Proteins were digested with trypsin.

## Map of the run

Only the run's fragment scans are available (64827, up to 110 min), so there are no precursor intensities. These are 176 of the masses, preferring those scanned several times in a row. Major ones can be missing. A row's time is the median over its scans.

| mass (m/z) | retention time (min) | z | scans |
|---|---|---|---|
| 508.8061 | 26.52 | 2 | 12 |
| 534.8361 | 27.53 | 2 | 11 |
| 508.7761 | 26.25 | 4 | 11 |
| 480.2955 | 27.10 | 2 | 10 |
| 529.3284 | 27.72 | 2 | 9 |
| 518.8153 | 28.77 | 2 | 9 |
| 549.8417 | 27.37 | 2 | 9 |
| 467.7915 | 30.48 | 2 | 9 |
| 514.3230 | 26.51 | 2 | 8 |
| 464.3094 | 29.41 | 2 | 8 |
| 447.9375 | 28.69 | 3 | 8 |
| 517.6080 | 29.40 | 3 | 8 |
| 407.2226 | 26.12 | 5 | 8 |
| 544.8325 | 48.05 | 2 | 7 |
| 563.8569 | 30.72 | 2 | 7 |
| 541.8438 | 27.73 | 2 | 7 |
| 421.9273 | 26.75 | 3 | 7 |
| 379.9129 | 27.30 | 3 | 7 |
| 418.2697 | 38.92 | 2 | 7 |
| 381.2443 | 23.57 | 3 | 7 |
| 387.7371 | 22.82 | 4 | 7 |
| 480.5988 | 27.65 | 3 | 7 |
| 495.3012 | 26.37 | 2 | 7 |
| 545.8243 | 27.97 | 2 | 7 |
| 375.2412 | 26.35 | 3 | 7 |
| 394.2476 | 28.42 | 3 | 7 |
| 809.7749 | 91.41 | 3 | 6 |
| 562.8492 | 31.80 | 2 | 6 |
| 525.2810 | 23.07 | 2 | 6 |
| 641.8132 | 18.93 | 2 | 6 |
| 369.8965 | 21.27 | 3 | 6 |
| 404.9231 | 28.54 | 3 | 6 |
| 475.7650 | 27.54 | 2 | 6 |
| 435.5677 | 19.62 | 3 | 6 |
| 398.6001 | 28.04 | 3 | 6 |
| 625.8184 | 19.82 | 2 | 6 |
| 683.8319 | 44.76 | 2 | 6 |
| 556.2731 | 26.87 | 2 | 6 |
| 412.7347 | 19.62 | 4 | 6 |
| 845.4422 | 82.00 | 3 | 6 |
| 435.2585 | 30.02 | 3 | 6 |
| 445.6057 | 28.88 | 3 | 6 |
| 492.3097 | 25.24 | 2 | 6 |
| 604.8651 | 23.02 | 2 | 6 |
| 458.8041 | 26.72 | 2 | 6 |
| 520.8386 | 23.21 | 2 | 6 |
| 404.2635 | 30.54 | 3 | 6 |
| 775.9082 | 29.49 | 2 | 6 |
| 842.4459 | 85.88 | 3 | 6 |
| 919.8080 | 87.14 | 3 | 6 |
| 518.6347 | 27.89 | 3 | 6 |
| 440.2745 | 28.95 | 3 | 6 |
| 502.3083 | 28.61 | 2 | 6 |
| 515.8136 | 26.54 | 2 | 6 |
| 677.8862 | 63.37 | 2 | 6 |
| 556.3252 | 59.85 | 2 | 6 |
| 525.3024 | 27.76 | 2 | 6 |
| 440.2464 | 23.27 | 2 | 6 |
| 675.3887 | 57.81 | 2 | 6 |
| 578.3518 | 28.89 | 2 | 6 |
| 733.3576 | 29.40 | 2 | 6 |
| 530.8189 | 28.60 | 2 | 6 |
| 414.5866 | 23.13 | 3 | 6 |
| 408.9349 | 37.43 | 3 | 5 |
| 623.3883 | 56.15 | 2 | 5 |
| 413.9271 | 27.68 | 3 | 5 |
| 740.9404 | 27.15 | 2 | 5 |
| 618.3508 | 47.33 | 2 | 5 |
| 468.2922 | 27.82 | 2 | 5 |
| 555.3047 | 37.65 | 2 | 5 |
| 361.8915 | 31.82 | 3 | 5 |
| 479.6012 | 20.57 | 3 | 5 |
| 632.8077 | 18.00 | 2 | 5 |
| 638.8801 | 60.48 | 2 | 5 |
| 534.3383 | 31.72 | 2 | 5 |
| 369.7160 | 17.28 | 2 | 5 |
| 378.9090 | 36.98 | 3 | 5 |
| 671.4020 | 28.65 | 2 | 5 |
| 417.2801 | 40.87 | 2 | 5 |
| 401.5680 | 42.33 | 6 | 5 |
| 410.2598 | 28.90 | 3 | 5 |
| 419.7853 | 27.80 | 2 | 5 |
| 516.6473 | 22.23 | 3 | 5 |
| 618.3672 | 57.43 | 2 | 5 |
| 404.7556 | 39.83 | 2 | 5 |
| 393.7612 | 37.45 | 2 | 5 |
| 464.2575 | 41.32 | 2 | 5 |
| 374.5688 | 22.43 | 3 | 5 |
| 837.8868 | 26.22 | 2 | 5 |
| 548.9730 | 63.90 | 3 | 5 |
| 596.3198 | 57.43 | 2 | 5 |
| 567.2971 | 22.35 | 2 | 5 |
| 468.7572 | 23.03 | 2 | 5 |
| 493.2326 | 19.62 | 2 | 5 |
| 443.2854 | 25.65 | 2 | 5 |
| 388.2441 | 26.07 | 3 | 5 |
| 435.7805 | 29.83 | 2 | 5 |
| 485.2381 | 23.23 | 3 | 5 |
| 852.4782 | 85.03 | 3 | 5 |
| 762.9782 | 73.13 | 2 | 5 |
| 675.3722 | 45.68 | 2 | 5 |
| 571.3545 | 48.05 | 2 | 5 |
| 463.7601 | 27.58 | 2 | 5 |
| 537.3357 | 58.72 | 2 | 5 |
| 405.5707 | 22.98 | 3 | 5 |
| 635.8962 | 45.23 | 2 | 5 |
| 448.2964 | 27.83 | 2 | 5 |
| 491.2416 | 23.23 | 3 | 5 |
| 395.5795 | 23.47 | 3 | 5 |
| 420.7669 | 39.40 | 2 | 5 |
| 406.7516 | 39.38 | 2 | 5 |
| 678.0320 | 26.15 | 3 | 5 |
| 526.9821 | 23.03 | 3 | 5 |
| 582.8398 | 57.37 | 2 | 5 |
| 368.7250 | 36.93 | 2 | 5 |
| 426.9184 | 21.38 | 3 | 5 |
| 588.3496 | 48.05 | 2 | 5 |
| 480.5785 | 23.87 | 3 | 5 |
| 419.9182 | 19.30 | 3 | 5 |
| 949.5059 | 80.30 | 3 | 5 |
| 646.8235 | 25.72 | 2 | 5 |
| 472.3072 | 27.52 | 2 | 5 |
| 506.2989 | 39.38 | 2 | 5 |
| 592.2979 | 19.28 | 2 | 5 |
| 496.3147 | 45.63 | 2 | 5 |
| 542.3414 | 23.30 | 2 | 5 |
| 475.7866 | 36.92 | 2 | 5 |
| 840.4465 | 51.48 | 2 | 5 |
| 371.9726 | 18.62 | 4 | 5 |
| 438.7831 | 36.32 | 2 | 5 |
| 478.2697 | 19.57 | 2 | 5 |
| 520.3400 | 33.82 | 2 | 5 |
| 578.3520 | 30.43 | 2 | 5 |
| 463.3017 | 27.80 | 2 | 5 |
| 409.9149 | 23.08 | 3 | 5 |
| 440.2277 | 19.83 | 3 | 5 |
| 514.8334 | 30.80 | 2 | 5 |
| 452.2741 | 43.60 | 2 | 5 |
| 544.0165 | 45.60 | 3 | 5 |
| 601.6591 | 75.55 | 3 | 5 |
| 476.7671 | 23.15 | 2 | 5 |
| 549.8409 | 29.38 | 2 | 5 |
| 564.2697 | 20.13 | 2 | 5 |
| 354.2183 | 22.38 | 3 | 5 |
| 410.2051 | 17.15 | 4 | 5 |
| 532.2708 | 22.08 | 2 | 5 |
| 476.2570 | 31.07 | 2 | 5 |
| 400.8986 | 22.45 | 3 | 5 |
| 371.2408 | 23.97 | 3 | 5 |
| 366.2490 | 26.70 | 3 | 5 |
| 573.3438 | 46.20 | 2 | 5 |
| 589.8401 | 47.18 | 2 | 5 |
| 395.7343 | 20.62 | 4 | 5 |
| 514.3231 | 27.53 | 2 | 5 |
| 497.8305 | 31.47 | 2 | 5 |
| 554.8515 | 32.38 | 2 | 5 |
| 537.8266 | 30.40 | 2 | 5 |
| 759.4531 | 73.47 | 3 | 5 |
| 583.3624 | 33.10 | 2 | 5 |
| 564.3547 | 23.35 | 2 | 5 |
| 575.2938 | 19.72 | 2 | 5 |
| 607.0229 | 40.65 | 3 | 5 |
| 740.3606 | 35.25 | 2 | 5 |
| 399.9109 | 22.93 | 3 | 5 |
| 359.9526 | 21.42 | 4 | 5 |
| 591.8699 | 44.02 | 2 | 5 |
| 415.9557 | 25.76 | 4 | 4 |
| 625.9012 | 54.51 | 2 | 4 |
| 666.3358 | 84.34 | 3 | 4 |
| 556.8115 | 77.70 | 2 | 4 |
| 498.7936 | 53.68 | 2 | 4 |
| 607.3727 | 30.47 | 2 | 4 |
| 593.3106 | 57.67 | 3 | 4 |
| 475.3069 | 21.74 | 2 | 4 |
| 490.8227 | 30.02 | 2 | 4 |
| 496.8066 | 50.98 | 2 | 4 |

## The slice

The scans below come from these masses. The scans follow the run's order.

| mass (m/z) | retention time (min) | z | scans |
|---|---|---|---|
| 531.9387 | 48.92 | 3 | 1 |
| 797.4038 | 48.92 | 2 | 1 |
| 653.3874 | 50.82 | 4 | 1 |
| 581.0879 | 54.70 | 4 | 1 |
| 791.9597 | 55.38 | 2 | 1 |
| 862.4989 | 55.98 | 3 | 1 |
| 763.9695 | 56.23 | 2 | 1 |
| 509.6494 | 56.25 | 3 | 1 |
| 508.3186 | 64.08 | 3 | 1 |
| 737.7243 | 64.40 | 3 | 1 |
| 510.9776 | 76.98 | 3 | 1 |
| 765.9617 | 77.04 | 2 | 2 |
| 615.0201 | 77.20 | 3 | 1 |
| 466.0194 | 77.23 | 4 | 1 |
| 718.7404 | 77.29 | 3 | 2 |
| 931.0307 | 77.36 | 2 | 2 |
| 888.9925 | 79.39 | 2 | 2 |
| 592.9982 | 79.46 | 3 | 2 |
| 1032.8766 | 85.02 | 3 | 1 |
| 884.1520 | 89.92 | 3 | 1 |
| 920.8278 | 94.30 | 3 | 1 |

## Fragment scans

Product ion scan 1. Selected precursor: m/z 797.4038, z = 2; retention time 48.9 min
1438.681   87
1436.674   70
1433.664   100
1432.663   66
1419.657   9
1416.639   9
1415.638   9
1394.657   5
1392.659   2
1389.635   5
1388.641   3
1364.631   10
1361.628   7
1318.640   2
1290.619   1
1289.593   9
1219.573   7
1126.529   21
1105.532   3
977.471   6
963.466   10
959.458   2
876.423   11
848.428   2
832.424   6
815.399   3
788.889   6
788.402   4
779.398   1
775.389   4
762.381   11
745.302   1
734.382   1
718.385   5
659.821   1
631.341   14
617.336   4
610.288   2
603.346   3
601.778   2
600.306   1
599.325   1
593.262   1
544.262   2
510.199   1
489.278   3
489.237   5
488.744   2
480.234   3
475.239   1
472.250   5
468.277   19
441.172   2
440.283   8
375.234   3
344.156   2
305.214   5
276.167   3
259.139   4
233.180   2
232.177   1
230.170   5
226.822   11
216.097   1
Best match: [TMTpro]-YYMNTQNVTR (confidence 0.99)
Explained peaks:
1126.529 → y_9
468.277 → b_1
631.341 → b_2
762.381 → b_3
876.423 → b_4
963.466 → y_8
440.283 → a_1
1219.573 → b_7
832.424 → y_7
977.471 → b_5
788.889 → precursor-NH3^2
472.250 → y_4-NH3
305.214 → intact tag
718.385 → y_6
259.139 → y_2-NH3
617.336 → y_5
788.402 → precursor-H2O^2
1105.532 → b_6
815.399 → y_7-NH3
276.167 → y_2
603.346 → a_2
375.234 → y_3
489.278 → y_4
1318.640 → b_8
344.156 → internal NTQ
959.458 → b_5-H2O
848.428 → a_4
734.382 → a_3
600.306 → y_5-NH3
599.325 → y_5-H2O
510.199 → internal YMNT

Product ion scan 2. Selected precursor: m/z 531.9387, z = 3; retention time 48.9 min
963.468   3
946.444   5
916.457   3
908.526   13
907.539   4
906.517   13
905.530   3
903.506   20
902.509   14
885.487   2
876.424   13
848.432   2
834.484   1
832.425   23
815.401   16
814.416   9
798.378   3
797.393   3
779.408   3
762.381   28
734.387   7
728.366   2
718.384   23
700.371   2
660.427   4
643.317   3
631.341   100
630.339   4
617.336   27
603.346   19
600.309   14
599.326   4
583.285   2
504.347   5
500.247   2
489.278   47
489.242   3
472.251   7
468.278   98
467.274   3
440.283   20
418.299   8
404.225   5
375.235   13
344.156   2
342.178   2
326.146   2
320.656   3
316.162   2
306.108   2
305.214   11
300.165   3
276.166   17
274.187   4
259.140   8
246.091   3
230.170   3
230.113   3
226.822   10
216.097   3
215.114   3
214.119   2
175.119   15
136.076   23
The same neutral mass as scan 1, at another charge and at about the same time. The peaks in common include scan 1's b_4, y_2, y_3, y_4, y_5, y_6, y_7 and y_8.
Best match: [TMTpro]-YYMNTQNVTR (confidence 0.99)
Explained peaks:
631.341 → b_2
468.278 → b_1
489.278 → y_4
762.381 → b_3
617.336 → y_5
136.076 → imm. Y
832.425 → y_7
718.384 → y_6
440.283 → a_1
603.346 → a_2
276.166 → y_2
815.401 → y_7-NH3
175.119 → y_1
600.309 → y_5-NH3
375.235 → y_3
876.424 → b_4
305.214 → intact tag
814.416 → y_7-H2O
259.140 → y_2-NH3
472.251 → y_4-NH3
734.387 → a_3
946.444 → y_8-NH3
599.326 → y_5-H2O
216.097 → internal NT
300.165 → y_5-H2O^2
963.468 → y_8
246.091 → internal MN
230.113 → internal TQ
344.156 → internal NTQ
326.146 → internal NTQ-H2O
214.119 → internal NV
342.178 → internal QNV
700.371 → y_6-H2O
848.432 → a_4

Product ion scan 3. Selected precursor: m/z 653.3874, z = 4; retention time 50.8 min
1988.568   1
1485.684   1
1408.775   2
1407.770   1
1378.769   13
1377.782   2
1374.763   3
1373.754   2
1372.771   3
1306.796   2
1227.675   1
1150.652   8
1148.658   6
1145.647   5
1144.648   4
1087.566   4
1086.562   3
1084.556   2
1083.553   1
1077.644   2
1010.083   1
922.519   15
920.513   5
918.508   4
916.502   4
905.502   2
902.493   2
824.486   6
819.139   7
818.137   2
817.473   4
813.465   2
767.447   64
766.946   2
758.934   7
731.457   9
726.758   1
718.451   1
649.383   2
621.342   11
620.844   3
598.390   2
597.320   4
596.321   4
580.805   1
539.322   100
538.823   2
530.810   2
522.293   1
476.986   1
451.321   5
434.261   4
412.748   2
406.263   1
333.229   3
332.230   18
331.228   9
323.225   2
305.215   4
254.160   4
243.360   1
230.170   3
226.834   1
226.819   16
Best match: [TMTpro]-ELEK[TMTpro]PGRDPRPEFK[TMTpro] (confidence 0.70)
Explained peaks:
539.322 → y_6^2
767.447 → b_8^2
758.934 → b_8-NH3^2
824.486 → y_4
451.321 → y_1
254.160 → internal PR
305.215 → intact tag
434.261 → b_1
598.390 → y_2
1077.644 → y_6
412.748 → y_4^2
530.810 → y_6-NH3^2
406.263 → a_1

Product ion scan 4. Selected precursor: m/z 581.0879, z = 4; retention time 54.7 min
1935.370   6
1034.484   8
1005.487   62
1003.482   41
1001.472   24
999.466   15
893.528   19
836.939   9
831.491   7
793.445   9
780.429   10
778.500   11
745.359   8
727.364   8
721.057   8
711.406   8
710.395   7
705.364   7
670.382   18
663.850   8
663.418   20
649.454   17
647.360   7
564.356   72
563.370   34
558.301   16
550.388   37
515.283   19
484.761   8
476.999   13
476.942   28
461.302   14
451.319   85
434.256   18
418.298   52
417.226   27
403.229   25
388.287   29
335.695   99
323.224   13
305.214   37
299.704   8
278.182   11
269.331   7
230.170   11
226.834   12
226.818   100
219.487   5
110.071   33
Best match: [TMTpro]-LHDYYK[TMTpro]DEVVK[TMTpro] (confidence 0.99)
Explained peaks:
335.695 → b_3^2
451.319 → y_1
418.298 → b_1
305.214 → intact tag
550.388 → y_2
110.071 → imm. H
476.942 → b_6^3
417.226 → b_4^2
663.418 → y_6^2
893.528 → y_5
515.283 → b_7^3
670.382 → b_3
649.454 → y_3
558.301 → b_8^3
778.500 → y_4
278.182 → b_2^2
836.939 → b_8^2

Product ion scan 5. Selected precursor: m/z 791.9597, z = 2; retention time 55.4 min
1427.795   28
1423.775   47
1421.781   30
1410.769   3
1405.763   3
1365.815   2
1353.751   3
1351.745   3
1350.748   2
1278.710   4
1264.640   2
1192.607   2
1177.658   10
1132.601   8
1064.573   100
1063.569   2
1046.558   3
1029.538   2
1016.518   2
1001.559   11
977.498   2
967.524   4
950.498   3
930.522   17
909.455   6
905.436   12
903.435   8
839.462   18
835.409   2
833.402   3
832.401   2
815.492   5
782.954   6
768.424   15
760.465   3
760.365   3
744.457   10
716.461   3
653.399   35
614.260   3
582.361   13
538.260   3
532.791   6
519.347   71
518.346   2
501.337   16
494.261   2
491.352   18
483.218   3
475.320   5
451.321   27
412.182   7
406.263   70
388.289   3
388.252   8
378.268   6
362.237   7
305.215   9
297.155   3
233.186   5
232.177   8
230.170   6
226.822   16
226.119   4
Best match: [TMTpro]-TIPQADAMK[TMTpro] (confidence 0.99)
Explained peaks:
1064.573 → y_7
519.347 → b_2
406.263 → b_1
653.399 → y_3
451.321 → y_1
491.352 → a_2
839.462 → y_5
930.522 → b_6
501.337 → b_2-H2O
768.424 → y_4
582.361 → y_2
1001.559 → b_7
1177.658 → y_8
744.457 → b_4
305.215 → intact tag
1132.601 → b_8
412.182 → internal PQAD
378.268 → a_1
532.791 → y_7^2
782.954 → precursor-H2O^2
815.492 → b_5
967.524 → y_6
226.119 → internal PQ
1046.558 → y_7-H2O
716.461 → a_4
483.218 → internal PQADA
614.260 → internal PQADAM
297.155 → internal PQA
950.498 → y_6-NH3

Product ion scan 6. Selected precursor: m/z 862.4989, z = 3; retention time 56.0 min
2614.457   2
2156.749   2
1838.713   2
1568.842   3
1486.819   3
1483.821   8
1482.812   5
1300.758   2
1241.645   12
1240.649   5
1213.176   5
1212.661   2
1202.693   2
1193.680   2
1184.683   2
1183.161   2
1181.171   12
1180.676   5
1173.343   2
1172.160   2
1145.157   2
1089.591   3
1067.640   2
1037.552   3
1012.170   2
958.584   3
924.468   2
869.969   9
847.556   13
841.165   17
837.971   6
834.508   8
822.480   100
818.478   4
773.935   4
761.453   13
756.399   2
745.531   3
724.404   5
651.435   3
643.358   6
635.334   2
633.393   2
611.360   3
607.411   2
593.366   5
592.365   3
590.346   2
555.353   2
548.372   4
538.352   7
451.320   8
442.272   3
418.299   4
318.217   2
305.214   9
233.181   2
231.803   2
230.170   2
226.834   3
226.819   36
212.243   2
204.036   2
Best match: [TMTpro]-M[Oxidation]GTNEK[TMTpro]PEVQPVISK[TMTpro] (confidence 0.99)
Explained peaks:
841.165 → precursor-CH4SO^3
847.556 → y_5
305.214 → intact tag
869.969 → b_10^2
451.320 → y_1
538.352 → y_2
643.358 → b_6^2
593.366 → y_8-H2O^2
651.435 → y_3
958.584 → y_6-NH3
756.399 → b_8^2

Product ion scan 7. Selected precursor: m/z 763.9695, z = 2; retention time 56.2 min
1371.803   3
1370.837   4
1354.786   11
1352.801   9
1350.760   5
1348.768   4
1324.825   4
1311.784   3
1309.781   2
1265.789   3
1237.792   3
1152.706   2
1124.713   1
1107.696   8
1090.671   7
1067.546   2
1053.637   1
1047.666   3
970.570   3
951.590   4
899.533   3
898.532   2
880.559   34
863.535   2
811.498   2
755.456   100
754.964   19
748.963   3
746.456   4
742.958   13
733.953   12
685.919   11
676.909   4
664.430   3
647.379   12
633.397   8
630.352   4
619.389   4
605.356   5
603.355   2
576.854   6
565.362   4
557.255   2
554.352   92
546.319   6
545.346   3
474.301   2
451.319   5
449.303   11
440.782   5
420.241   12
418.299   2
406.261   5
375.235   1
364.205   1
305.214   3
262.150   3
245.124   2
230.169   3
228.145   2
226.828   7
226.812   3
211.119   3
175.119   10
Best match: [TMTpro]-DARPPLVVISR (confidence 0.99)
Explained peaks:
755.456 → precursor-NH3^2
554.352 → y_10^2
880.559 → y_8
754.964 → precursor-H2O^2
420.241 → b_1
647.379 → b_3
175.119 → y_1
1107.696 → y_10
633.397 → b_9^2
1090.671 → y_10-NH3
576.854 → b_8^2
440.782 → y_8^2
630.352 → b_3-NH3
676.909 → b_10^2
619.389 → a_3
305.214 → intact tag
545.346 → y_10-H2O^2
262.150 → y_2
1237.792 → a_9
1265.789 → b_9
228.145 → internal AR
863.535 → y_8-NH3
1152.706 → b_8
474.301 → y_4
245.124 → y_2-NH3
375.235 → y_3
1053.637 → b_7
1124.713 → a_8

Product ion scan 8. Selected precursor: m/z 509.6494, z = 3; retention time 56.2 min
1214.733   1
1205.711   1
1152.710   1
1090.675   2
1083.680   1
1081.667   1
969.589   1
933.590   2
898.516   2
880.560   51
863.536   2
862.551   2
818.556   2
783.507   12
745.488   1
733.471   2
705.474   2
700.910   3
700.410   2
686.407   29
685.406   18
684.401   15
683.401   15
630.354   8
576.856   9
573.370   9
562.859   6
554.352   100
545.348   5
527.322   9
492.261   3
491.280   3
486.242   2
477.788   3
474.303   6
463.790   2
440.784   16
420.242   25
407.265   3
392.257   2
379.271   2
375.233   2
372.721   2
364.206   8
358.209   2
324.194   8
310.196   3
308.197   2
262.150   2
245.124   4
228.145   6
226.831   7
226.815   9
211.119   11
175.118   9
Same neutral mass as scan 7, at another charge and at about the same time. Recurring here: scan 7's b_8^2, y_1, y_2, y_3, y_4, y_8, y_8^2 and y_10^2.
Best match: [TMTpro]-DARPPLVVISR (confidence 0.99)
Explained peaks:
554.352 → y_10^2
880.560 → y_8
420.242 → b_1
440.784 → y_8^2
783.507 → y_7
527.322 → b_7^2
175.118 → y_1
576.856 → b_8^2
573.370 → y_5
630.354 → b_3-NH3
364.206 → b_4-NH3^2
324.194 → b_3^2
228.145 → internal AR
474.303 → y_4
545.348 → y_10-H2O^2
245.124 → y_2-NH3
477.788 → b_6^2
491.280 → b_2
407.265 → internal PPLV
862.551 → y_8-H2O
392.257 → y_7^2
262.150 → y_2
863.536 → y_8-NH3
1090.675 → y_10-NH3
358.209 → y_3-NH3
308.197 → internal PPL
375.233 → y_3
372.721 → b_4^2
1152.710 → b_8

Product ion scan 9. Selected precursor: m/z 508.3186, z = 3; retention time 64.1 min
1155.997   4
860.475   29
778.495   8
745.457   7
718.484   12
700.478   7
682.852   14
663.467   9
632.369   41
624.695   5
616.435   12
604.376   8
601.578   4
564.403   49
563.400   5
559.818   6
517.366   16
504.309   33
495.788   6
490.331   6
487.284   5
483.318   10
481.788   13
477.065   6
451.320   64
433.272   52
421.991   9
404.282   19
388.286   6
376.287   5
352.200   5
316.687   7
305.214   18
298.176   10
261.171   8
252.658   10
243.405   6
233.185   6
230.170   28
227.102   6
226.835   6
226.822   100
Best match: [TMTpro]-QAQLDVLK[TMTpro] (confidence 0.99)
Explained peaks:
451.320 → y_1
433.272 → b_1
564.403 → y_2
632.369 → b_3
504.309 → b_2
860.475 → b_5
305.214 → intact tag
663.467 → y_3
778.495 → y_4
604.376 → a_3
745.457 → b_4
487.284 → b_2-NH3

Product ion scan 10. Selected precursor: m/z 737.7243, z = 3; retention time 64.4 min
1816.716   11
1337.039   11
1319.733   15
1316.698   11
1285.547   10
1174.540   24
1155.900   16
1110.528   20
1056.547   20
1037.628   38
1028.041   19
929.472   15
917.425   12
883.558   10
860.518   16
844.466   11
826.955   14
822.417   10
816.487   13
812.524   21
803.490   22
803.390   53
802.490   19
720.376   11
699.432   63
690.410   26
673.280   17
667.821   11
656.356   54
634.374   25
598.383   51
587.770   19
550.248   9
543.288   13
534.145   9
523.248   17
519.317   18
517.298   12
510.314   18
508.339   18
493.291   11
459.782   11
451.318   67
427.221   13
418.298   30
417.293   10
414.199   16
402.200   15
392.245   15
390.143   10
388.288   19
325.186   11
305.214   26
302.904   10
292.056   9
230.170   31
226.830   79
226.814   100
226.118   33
Best match: [TMTpro]-STYM[Oxidation]NQEPGALTFK[TMTpro] (confidence 0.99)
Explained peaks:
451.318 → y_1
699.432 → y_3
656.356 → b_3
803.390 → b_4
598.383 → y_2
1037.628 → y_7
226.118 → internal PGA
305.214 → intact tag
1174.540 → b_7
812.524 → y_4
1110.528 → b_7-CH4SO
510.314 → y_7-H2O^2
519.317 → y_7^2
392.245 → b_1
917.425 → b_5
493.291 → b_2
883.558 → y_5
390.143 → internal M[Oxidation]NQ

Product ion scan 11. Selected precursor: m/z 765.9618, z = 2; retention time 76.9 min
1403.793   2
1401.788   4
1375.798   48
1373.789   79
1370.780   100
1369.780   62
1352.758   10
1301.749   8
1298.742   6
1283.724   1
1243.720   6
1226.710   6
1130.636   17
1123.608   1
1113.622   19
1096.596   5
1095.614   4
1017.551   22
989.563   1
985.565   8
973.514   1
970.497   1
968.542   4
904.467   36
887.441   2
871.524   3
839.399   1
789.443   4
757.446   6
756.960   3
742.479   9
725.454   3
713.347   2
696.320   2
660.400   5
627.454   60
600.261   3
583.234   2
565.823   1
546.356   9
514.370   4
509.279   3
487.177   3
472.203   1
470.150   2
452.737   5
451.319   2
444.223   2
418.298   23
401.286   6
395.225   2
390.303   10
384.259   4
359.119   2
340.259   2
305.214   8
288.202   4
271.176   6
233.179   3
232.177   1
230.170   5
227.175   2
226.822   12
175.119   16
Best match: [TMTpro]-IQNEDLIILR (confidence 0.99)
Explained peaks:
627.454 → y_5
904.467 → b_5
418.298 → b_1
1017.551 → b_6
1113.622 → y_9
1130.636 → b_7
175.119 → y_1
390.303 → a_1
742.479 → y_6
546.356 → b_2
985.565 → y_8
305.214 → intact tag
757.446 → precursor-NH3^2
401.286 → y_3
271.176 → y_2-NH3
1243.720 → b_8
1096.596 → y_9-NH3
660.400 → b_3
789.443 → b_4
288.202 → y_2
514.370 → y_4
384.259 → y_3-NH3
968.542 → y_8-NH3
1095.614 → y_9-H2O
725.454 → y_6-NH3
756.960 → precursor-H2O^2
487.177 → internal QNED
871.524 → y_7
359.119 → internal NED
227.175 → internal LI
887.441 → b_5-NH3
340.259 → internal LII
989.563 → a_6
472.203 → internal NEDL

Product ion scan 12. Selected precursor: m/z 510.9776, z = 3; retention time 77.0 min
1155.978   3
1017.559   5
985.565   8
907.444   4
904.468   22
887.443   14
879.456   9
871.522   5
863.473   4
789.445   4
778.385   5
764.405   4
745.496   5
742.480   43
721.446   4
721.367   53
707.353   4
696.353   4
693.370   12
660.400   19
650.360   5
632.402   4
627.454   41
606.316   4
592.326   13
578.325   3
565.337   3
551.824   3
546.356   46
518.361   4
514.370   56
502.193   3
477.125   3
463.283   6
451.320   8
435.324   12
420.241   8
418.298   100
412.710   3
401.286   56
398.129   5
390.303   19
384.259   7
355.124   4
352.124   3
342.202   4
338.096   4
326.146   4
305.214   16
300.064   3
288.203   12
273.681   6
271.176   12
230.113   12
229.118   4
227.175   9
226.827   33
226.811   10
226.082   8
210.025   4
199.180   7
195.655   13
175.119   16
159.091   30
Same neutral mass as scan 11, at another charge and at about the same time. Shared peaks include that scan's y_1, y_2, y_3, y_4, y_5, y_6, y_7 and y_8.
Best match: [TMTpro]-IQNEDLIILR (confidence 0.99)
Explained peaks:
418.298 → b_1
401.286 → y_3
514.370 → y_4
546.356 → b_2
742.480 → y_6
627.454 → y_5
904.468 → b_5
660.400 → b_3
390.303 → a_1
305.214 → intact tag
175.119 → y_1
887.443 → b_5-NH3
271.176 → y_2-NH3
288.203 → y_2
227.175 → internal LI
985.565 → y_8
384.259 → y_3-NH3
199.180 → internal LI-CO
1017.559 → b_6
871.522 → y_7
342.202 → internal DLI
229.118 → internal DL
518.361 → a_2
789.445 → b_4
632.402 → a_3

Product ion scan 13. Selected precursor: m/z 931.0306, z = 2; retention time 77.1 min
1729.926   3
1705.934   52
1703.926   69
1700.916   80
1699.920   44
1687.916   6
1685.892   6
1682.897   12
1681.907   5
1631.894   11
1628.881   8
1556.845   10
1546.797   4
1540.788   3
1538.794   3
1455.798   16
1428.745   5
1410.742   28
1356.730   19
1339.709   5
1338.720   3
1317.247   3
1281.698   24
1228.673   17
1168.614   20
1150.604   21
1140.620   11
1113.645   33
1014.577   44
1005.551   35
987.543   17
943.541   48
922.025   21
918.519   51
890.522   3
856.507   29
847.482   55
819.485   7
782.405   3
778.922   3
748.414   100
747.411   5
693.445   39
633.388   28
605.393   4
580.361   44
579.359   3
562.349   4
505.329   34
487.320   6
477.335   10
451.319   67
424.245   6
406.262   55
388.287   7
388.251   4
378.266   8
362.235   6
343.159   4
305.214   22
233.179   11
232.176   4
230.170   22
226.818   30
Best match: [TMTpro]-TVQDVASYLEK[TMTpro] (confidence 0.99)
Explained peaks:
748.414 → b_4
451.319 → y_1
406.262 → b_1
847.482 → b_5
918.519 → b_6
943.541 → y_5
580.361 → y_2
1014.577 → y_6
693.445 → y_3
1005.551 → b_7
505.329 → b_2
1113.645 → y_7
856.507 → y_4
633.388 → b_3
1410.742 → b_10
1281.698 → b_9
305.214 → intact tag
922.025 → precursor-H2O^2
1150.604 → b_8-H2O
1168.614 → b_8
1356.730 → y_9
987.543 → b_7-H2O
1228.673 → y_8
1455.798 → y_10
1140.620 → a_8
477.335 → a_2
378.266 → a_1
819.485 → a_5
487.320 → b_2-H2O
1339.709 → y_9-NH3
343.159 → internal VQD
605.393 → a_3
562.349 → y_2-H2O
1338.720 → y_9-H2O
890.522 → a_6

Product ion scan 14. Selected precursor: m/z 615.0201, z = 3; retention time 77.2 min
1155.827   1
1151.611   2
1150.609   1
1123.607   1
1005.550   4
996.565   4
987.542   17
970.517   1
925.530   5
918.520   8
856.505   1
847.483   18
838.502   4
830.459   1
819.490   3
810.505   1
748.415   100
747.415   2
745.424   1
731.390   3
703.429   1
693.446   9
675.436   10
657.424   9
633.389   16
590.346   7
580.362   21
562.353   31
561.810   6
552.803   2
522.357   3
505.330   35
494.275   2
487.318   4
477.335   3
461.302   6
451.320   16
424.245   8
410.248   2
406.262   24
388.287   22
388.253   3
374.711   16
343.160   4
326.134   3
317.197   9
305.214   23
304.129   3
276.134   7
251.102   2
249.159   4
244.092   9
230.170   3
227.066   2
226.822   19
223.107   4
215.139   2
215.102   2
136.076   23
Compared with scan 13, this peptide measures about 18.01 Da lighter. The peaks in common include scan 13's b_3, b_4, b_5, b_6, y_1, y_2, y_3 and y_4. Shifted by that mass: scan 13's b_7 to 987.542, b_8 to 1150.609, y_5 to 925.530, y_6 to 996.565.
Best match: [TMTpro]-TVQDVAS[Dehydrated]YLEK[TMTpro] (confidence 0.85)
Explained peaks:
748.415 → b_4
505.330 → b_2
562.353 → y_2-H2O
406.262 → b_1
136.076 → imm. Y
305.214 → intact tag
580.362 → y_2
847.483 → b_5
987.542 → b_7
451.320 → y_1
633.389 → b_3
675.436 → y_3-H2O
693.446 → y_3
244.092 → internal QD
918.520 → b_6
925.530 → y_5
996.565 → y_6
343.160 → internal VQD
487.318 → b_2-H2O
838.502 → y_4-H2O
477.335 → a_2
304.129 → internal AS[Dehydrated]Y
819.490 → a_5
731.390 → b_4-NH3
215.102 → internal DV
830.459 → b_5-NH3
970.517 → b_7-NH3
1150.609 → b_8
856.505 → y_4

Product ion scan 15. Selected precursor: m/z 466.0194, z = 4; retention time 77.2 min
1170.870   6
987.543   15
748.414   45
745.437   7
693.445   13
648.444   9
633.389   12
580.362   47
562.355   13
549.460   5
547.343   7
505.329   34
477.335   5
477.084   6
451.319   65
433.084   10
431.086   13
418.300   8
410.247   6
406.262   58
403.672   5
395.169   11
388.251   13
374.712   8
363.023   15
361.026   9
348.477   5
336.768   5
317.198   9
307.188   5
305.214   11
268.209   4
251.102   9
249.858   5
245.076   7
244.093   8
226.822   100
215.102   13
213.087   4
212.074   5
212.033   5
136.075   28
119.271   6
Same neutral mass as scan 13, in a different charge state and at about the same time. Shared peaks include scan 13's b_1, b_2, b_3, b_4, y_1, y_2 and y_3.
Best match: [TMTpro]-TVQDVASYLEK[TMTpro] (confidence 0.99)
Explained peaks:
451.319 → y_1
406.262 → b_1
580.362 → y_2
748.414 → b_4
505.329 → b_2
136.075 → imm. Y
987.543 → b_7-H2O
693.445 → y_3
562.355 → y_2-H2O
215.102 → internal DV
633.389 → b_3
305.214 → intact tag
251.102 → internal SY
244.093 → internal QD
477.335 → a_2

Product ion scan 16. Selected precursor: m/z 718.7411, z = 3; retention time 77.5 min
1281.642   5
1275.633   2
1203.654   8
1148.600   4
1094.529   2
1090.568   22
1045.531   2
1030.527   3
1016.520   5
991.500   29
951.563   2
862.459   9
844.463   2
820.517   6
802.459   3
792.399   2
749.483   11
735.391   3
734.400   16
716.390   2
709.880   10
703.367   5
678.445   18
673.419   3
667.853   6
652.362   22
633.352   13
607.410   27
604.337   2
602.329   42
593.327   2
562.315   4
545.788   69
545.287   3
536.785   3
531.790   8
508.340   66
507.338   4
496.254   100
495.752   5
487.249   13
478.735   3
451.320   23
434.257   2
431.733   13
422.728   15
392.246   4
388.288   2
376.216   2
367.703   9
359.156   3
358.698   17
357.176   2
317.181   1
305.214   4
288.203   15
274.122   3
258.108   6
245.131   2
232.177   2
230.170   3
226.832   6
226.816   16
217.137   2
Best match: [TMTpro]-EQATQEVLMAAAVGK[TMTpro] (confidence 0.99)
Explained peaks:
508.340 → y_2
991.500 → b_6
607.410 → y_3
451.320 → y_1
1090.568 → b_7
678.445 → y_4
734.400 → b_4
633.352 → b_3
749.483 → y_5
862.459 → b_5
1203.654 → b_8
820.517 → y_6
562.315 → b_2
305.214 → intact tag
545.287 → b_2-NH3
359.156 → internal TQE
274.122 → internal MAA
716.390 → b_4-H2O
434.257 → b_1
357.176 → internal QEV
951.563 → y_7

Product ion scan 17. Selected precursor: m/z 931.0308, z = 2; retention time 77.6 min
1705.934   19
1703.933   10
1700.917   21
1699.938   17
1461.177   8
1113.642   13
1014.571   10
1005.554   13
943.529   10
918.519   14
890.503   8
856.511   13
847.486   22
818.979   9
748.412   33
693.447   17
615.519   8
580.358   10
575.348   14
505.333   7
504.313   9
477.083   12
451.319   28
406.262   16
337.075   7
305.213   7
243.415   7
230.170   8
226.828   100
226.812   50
The same precursor as scan 13 and at about the same time. Shared peaks include scan 13's b_7, y_1, y_2, y_3, y_4, y_5, y_6 and y_7.
Best match: [TMTpro]-TVQDVASYLEK[TMTpro] (confidence 0.99)
Explained peaks:
748.412 → b_4
451.319 → y_1
847.486 → b_5
693.447 → y_3
406.262 → b_1
918.519 → b_6
856.511 → y_4
1113.642 → y_7
1005.554 → b_7
1014.571 → y_6
580.358 → y_2
943.529 → y_5
505.333 → b_2
305.213 → intact tag

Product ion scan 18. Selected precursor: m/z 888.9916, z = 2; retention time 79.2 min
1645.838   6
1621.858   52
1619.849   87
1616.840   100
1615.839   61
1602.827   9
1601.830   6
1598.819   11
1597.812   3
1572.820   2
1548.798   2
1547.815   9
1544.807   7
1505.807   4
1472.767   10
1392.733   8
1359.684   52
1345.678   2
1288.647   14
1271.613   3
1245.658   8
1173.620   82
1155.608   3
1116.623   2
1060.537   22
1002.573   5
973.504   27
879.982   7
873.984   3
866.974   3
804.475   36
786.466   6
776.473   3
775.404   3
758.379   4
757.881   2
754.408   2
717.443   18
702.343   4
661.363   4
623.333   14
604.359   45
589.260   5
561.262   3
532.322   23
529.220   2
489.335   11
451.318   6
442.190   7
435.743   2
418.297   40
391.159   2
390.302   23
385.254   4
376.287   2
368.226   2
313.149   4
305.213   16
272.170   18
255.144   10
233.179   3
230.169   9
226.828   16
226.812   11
Best match: [TMTpro]-IADLSPTNEFIPR (confidence 0.99)
Explained peaks:
1173.620 → y_10
1359.684 → y_12
604.359 → b_3
418.297 → b_1
804.475 → b_5
973.504 → y_8
532.322 → y_4
390.302 → a_1
1060.537 → y_9
717.443 → b_4
272.170 → y_2
305.213 → intact tag
1288.647 → y_11
489.335 → b_2
255.144 → y_2-NH3
1245.658 → b_9
1392.733 → b_10
442.190 → internal PTNE
879.982 → precursor-H2O^2
786.466 → b_5-H2O
589.260 → internal PTNEF
1002.573 → b_7
702.343 → internal PTNEFI
385.254 → y_3
1505.807 → b_11
313.149 → internal PTN
758.379 → y_6-NH3
661.363 → y_5
775.404 → y_6
1271.613 → y_11-NH3
1155.608 → y_10-H2O
1116.623 → b_8
391.159 → internal NEF
368.226 → y_3-NH3

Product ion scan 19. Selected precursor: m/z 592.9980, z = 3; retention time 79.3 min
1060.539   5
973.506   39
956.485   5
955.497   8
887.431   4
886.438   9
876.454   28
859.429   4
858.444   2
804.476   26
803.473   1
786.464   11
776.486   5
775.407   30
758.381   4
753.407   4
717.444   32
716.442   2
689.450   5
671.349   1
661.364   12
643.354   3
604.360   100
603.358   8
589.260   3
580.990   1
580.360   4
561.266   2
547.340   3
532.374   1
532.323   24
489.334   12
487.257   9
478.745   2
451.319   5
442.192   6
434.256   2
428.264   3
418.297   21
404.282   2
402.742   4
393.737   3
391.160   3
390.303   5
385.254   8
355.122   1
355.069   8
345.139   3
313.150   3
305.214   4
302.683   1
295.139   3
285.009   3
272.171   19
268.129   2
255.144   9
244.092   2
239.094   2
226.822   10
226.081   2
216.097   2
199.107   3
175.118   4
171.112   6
The same neutral mass as scan 18, at another charge and at about the same time. Recurring here: that scan's b_5, y_2, y_3, y_4, y_5, y_6, y_8 and y_9.
Best match: [TMTpro]-IADLSPTNEFIPR (confidence 0.99)
Explained peaks:
604.360 → b_3
973.506 → y_8
717.444 → b_4
775.407 → y_6
876.454 → y_7
804.476 → b_5
532.323 → y_4
418.297 → b_1
272.171 → y_2
489.334 → b_2
661.364 → y_5
786.464 → b_5-H2O
255.144 → y_2-NH3
487.257 → y_8^2
955.497 → y_8-H2O
385.254 → y_3
171.112 → internal PT-CO
442.192 → internal PTNE
956.485 → y_8-NH3
776.486 → a_5
390.303 → a_1
689.450 → a_4
1060.539 → y_9
305.214 → intact tag
175.118 → y_1
758.381 → y_6-NH3
859.429 → y_7-NH3
391.160 → internal NEF
199.107 → internal PT
313.150 → internal PTN
589.260 → internal PTNEF
643.354 → y_5-H2O
345.139 → internal TNE
295.139 → internal PTN-H2O
858.444 → y_7-H2O
244.092 → internal NE
216.097 → internal TN
478.745 → y_8-NH3^2
226.081 → internal NE-H2O

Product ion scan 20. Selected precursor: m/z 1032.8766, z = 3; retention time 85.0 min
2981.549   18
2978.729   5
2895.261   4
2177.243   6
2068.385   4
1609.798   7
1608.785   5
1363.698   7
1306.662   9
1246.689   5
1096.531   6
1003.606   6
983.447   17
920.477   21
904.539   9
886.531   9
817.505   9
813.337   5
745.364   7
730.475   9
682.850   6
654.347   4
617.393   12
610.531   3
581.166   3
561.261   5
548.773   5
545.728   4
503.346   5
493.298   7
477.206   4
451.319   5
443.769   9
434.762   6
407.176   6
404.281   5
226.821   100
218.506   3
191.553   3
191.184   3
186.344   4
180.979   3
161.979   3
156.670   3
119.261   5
Best match: [TMTpro]-VVNLSSVGADLESGTGPILGLHDQEER (confidence 0.99)
Explained peaks:
983.447 → y_8
617.393 → b_3
817.505 → b_5
730.475 → b_4
886.531 → b_6-H2O
904.539 → b_6
1306.662 → y_11
1609.798 → y_15 13C
1363.698 → y_12
1096.531 → y_9
407.176 → y_6^2
1003.606 → b_7
1246.689 → b_10
561.261 → y_4
1608.785 → y_15
404.281 → b_1
548.773 → y_9^2
813.337 → y_6
503.346 → b_2

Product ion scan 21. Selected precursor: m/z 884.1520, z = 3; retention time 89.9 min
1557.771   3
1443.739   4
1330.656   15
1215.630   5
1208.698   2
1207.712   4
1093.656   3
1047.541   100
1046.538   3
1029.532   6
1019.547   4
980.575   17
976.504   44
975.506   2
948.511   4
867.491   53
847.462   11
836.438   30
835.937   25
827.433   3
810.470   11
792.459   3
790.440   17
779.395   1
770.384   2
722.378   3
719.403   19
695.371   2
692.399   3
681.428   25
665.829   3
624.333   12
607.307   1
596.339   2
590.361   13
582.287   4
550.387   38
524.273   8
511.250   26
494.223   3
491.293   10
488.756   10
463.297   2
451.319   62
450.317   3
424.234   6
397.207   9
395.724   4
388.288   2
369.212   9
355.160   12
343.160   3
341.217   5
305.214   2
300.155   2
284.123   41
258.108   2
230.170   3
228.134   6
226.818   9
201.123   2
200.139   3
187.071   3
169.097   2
Best match: [TMTpro]-WVEAGEAPADINLLGEMVK[TMTpro] (confidence 0.99)
Explained peaks:
1047.541 → b_7
451.319 → y_1
867.491 → y_5
976.504 → b_6
284.123 → internal PAD
550.387 → y_2
511.250 → internal PADIN
681.428 → y_3
719.403 → b_3
790.440 → b_4
980.575 → y_6
1330.656 → b_10
590.361 → b_2
355.160 → internal GEAP
624.333 → internal PADINL
847.462 → b_5
810.470 → y_4
491.293 → b_1
397.207 → internal PADI
1029.532 → b_7-H2O
228.134 → internal IN
1215.630 → b_9
341.217 → y_3^2
1443.739 → b_11
1019.547 → a_7
948.511 → a_6
1207.712 → y_8
343.160 → internal DIN
187.071 → internal GE
792.459 → y_4-H2O
1557.771 → b_12
1093.656 → y_7
200.139 → internal IN-CO
258.108 → internal EAG
300.155 → internal VEA
305.214 → intact tag
169.097 → internal AP
463.297 → a_1

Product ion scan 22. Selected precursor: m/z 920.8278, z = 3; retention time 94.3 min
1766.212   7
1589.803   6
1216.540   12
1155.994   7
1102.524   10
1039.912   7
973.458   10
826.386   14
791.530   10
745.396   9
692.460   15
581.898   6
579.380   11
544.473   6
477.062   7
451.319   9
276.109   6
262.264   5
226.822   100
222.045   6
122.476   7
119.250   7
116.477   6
Best match: [TMTpro]-ENDYFQDLAQDINVVLQK[TMTpro] (confidence 0.90)
Explained peaks:
692.460 → y_3
826.386 → b_4
1216.540 → b_7
579.380 → y_2
791.530 → y_4
973.458 → b_5
451.319 → y_1

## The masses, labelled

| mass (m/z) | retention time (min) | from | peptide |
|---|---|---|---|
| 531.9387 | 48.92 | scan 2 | [TMTpro]-YYMNTQNVTR |
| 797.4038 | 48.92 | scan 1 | [TMTpro]-YYMNTQNVTR |
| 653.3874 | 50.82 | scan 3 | [TMTpro]-ELEK[TMTpro]PGRDPRPEFK[TMTpro] (uncertain) |
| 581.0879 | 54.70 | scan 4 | [TMTpro]-LHDYYK[TMTpro]DEVVK[TMTpro] |
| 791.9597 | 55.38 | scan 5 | [TMTpro]-TIPQADAMK[TMTpro] |
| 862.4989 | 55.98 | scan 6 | [TMTpro]-M[Oxidation]GTNEK[TMTpro]PEVQPVISK[TMTpro] |
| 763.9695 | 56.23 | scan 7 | [TMTpro]-DARPPLVVISR |
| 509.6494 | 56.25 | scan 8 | [TMTpro]-DARPPLVVISR |
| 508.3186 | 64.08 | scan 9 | [TMTpro]-QAQLDVLK[TMTpro] |
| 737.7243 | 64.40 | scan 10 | [TMTpro]-STYM[Oxidation]NQEPGALTFK[TMTpro] |
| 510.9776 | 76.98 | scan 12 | [TMTpro]-IQNEDLIILR |
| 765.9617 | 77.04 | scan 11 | [TMTpro]-IQNEDLIILR |
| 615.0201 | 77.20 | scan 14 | [TMTpro]-TVQDVAS[Dehydrated]YLEK[TMTpro] |
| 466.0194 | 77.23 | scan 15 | [TMTpro]-TVQDVASYLEK[TMTpro] |
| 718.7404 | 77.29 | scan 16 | [TMTpro]-EQATQEVLMAAAVGK[TMTpro] |
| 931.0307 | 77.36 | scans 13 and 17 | [TMTpro]-TVQDVASYLEK[TMTpro] |
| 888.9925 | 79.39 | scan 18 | [TMTpro]-IADLSPTNEFIPR |
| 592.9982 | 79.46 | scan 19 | [TMTpro]-IADLSPTNEFIPR |
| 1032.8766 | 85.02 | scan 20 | [TMTpro]-VVNLSSVGADLESGTGPILGLHDQEER |
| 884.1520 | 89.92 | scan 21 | [TMTpro]-WVEAGEAPADINLLGEMVK[TMTpro] |
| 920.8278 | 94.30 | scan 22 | [TMTpro]-ENDYFQDLAQDINVVLQK[TMTpro] |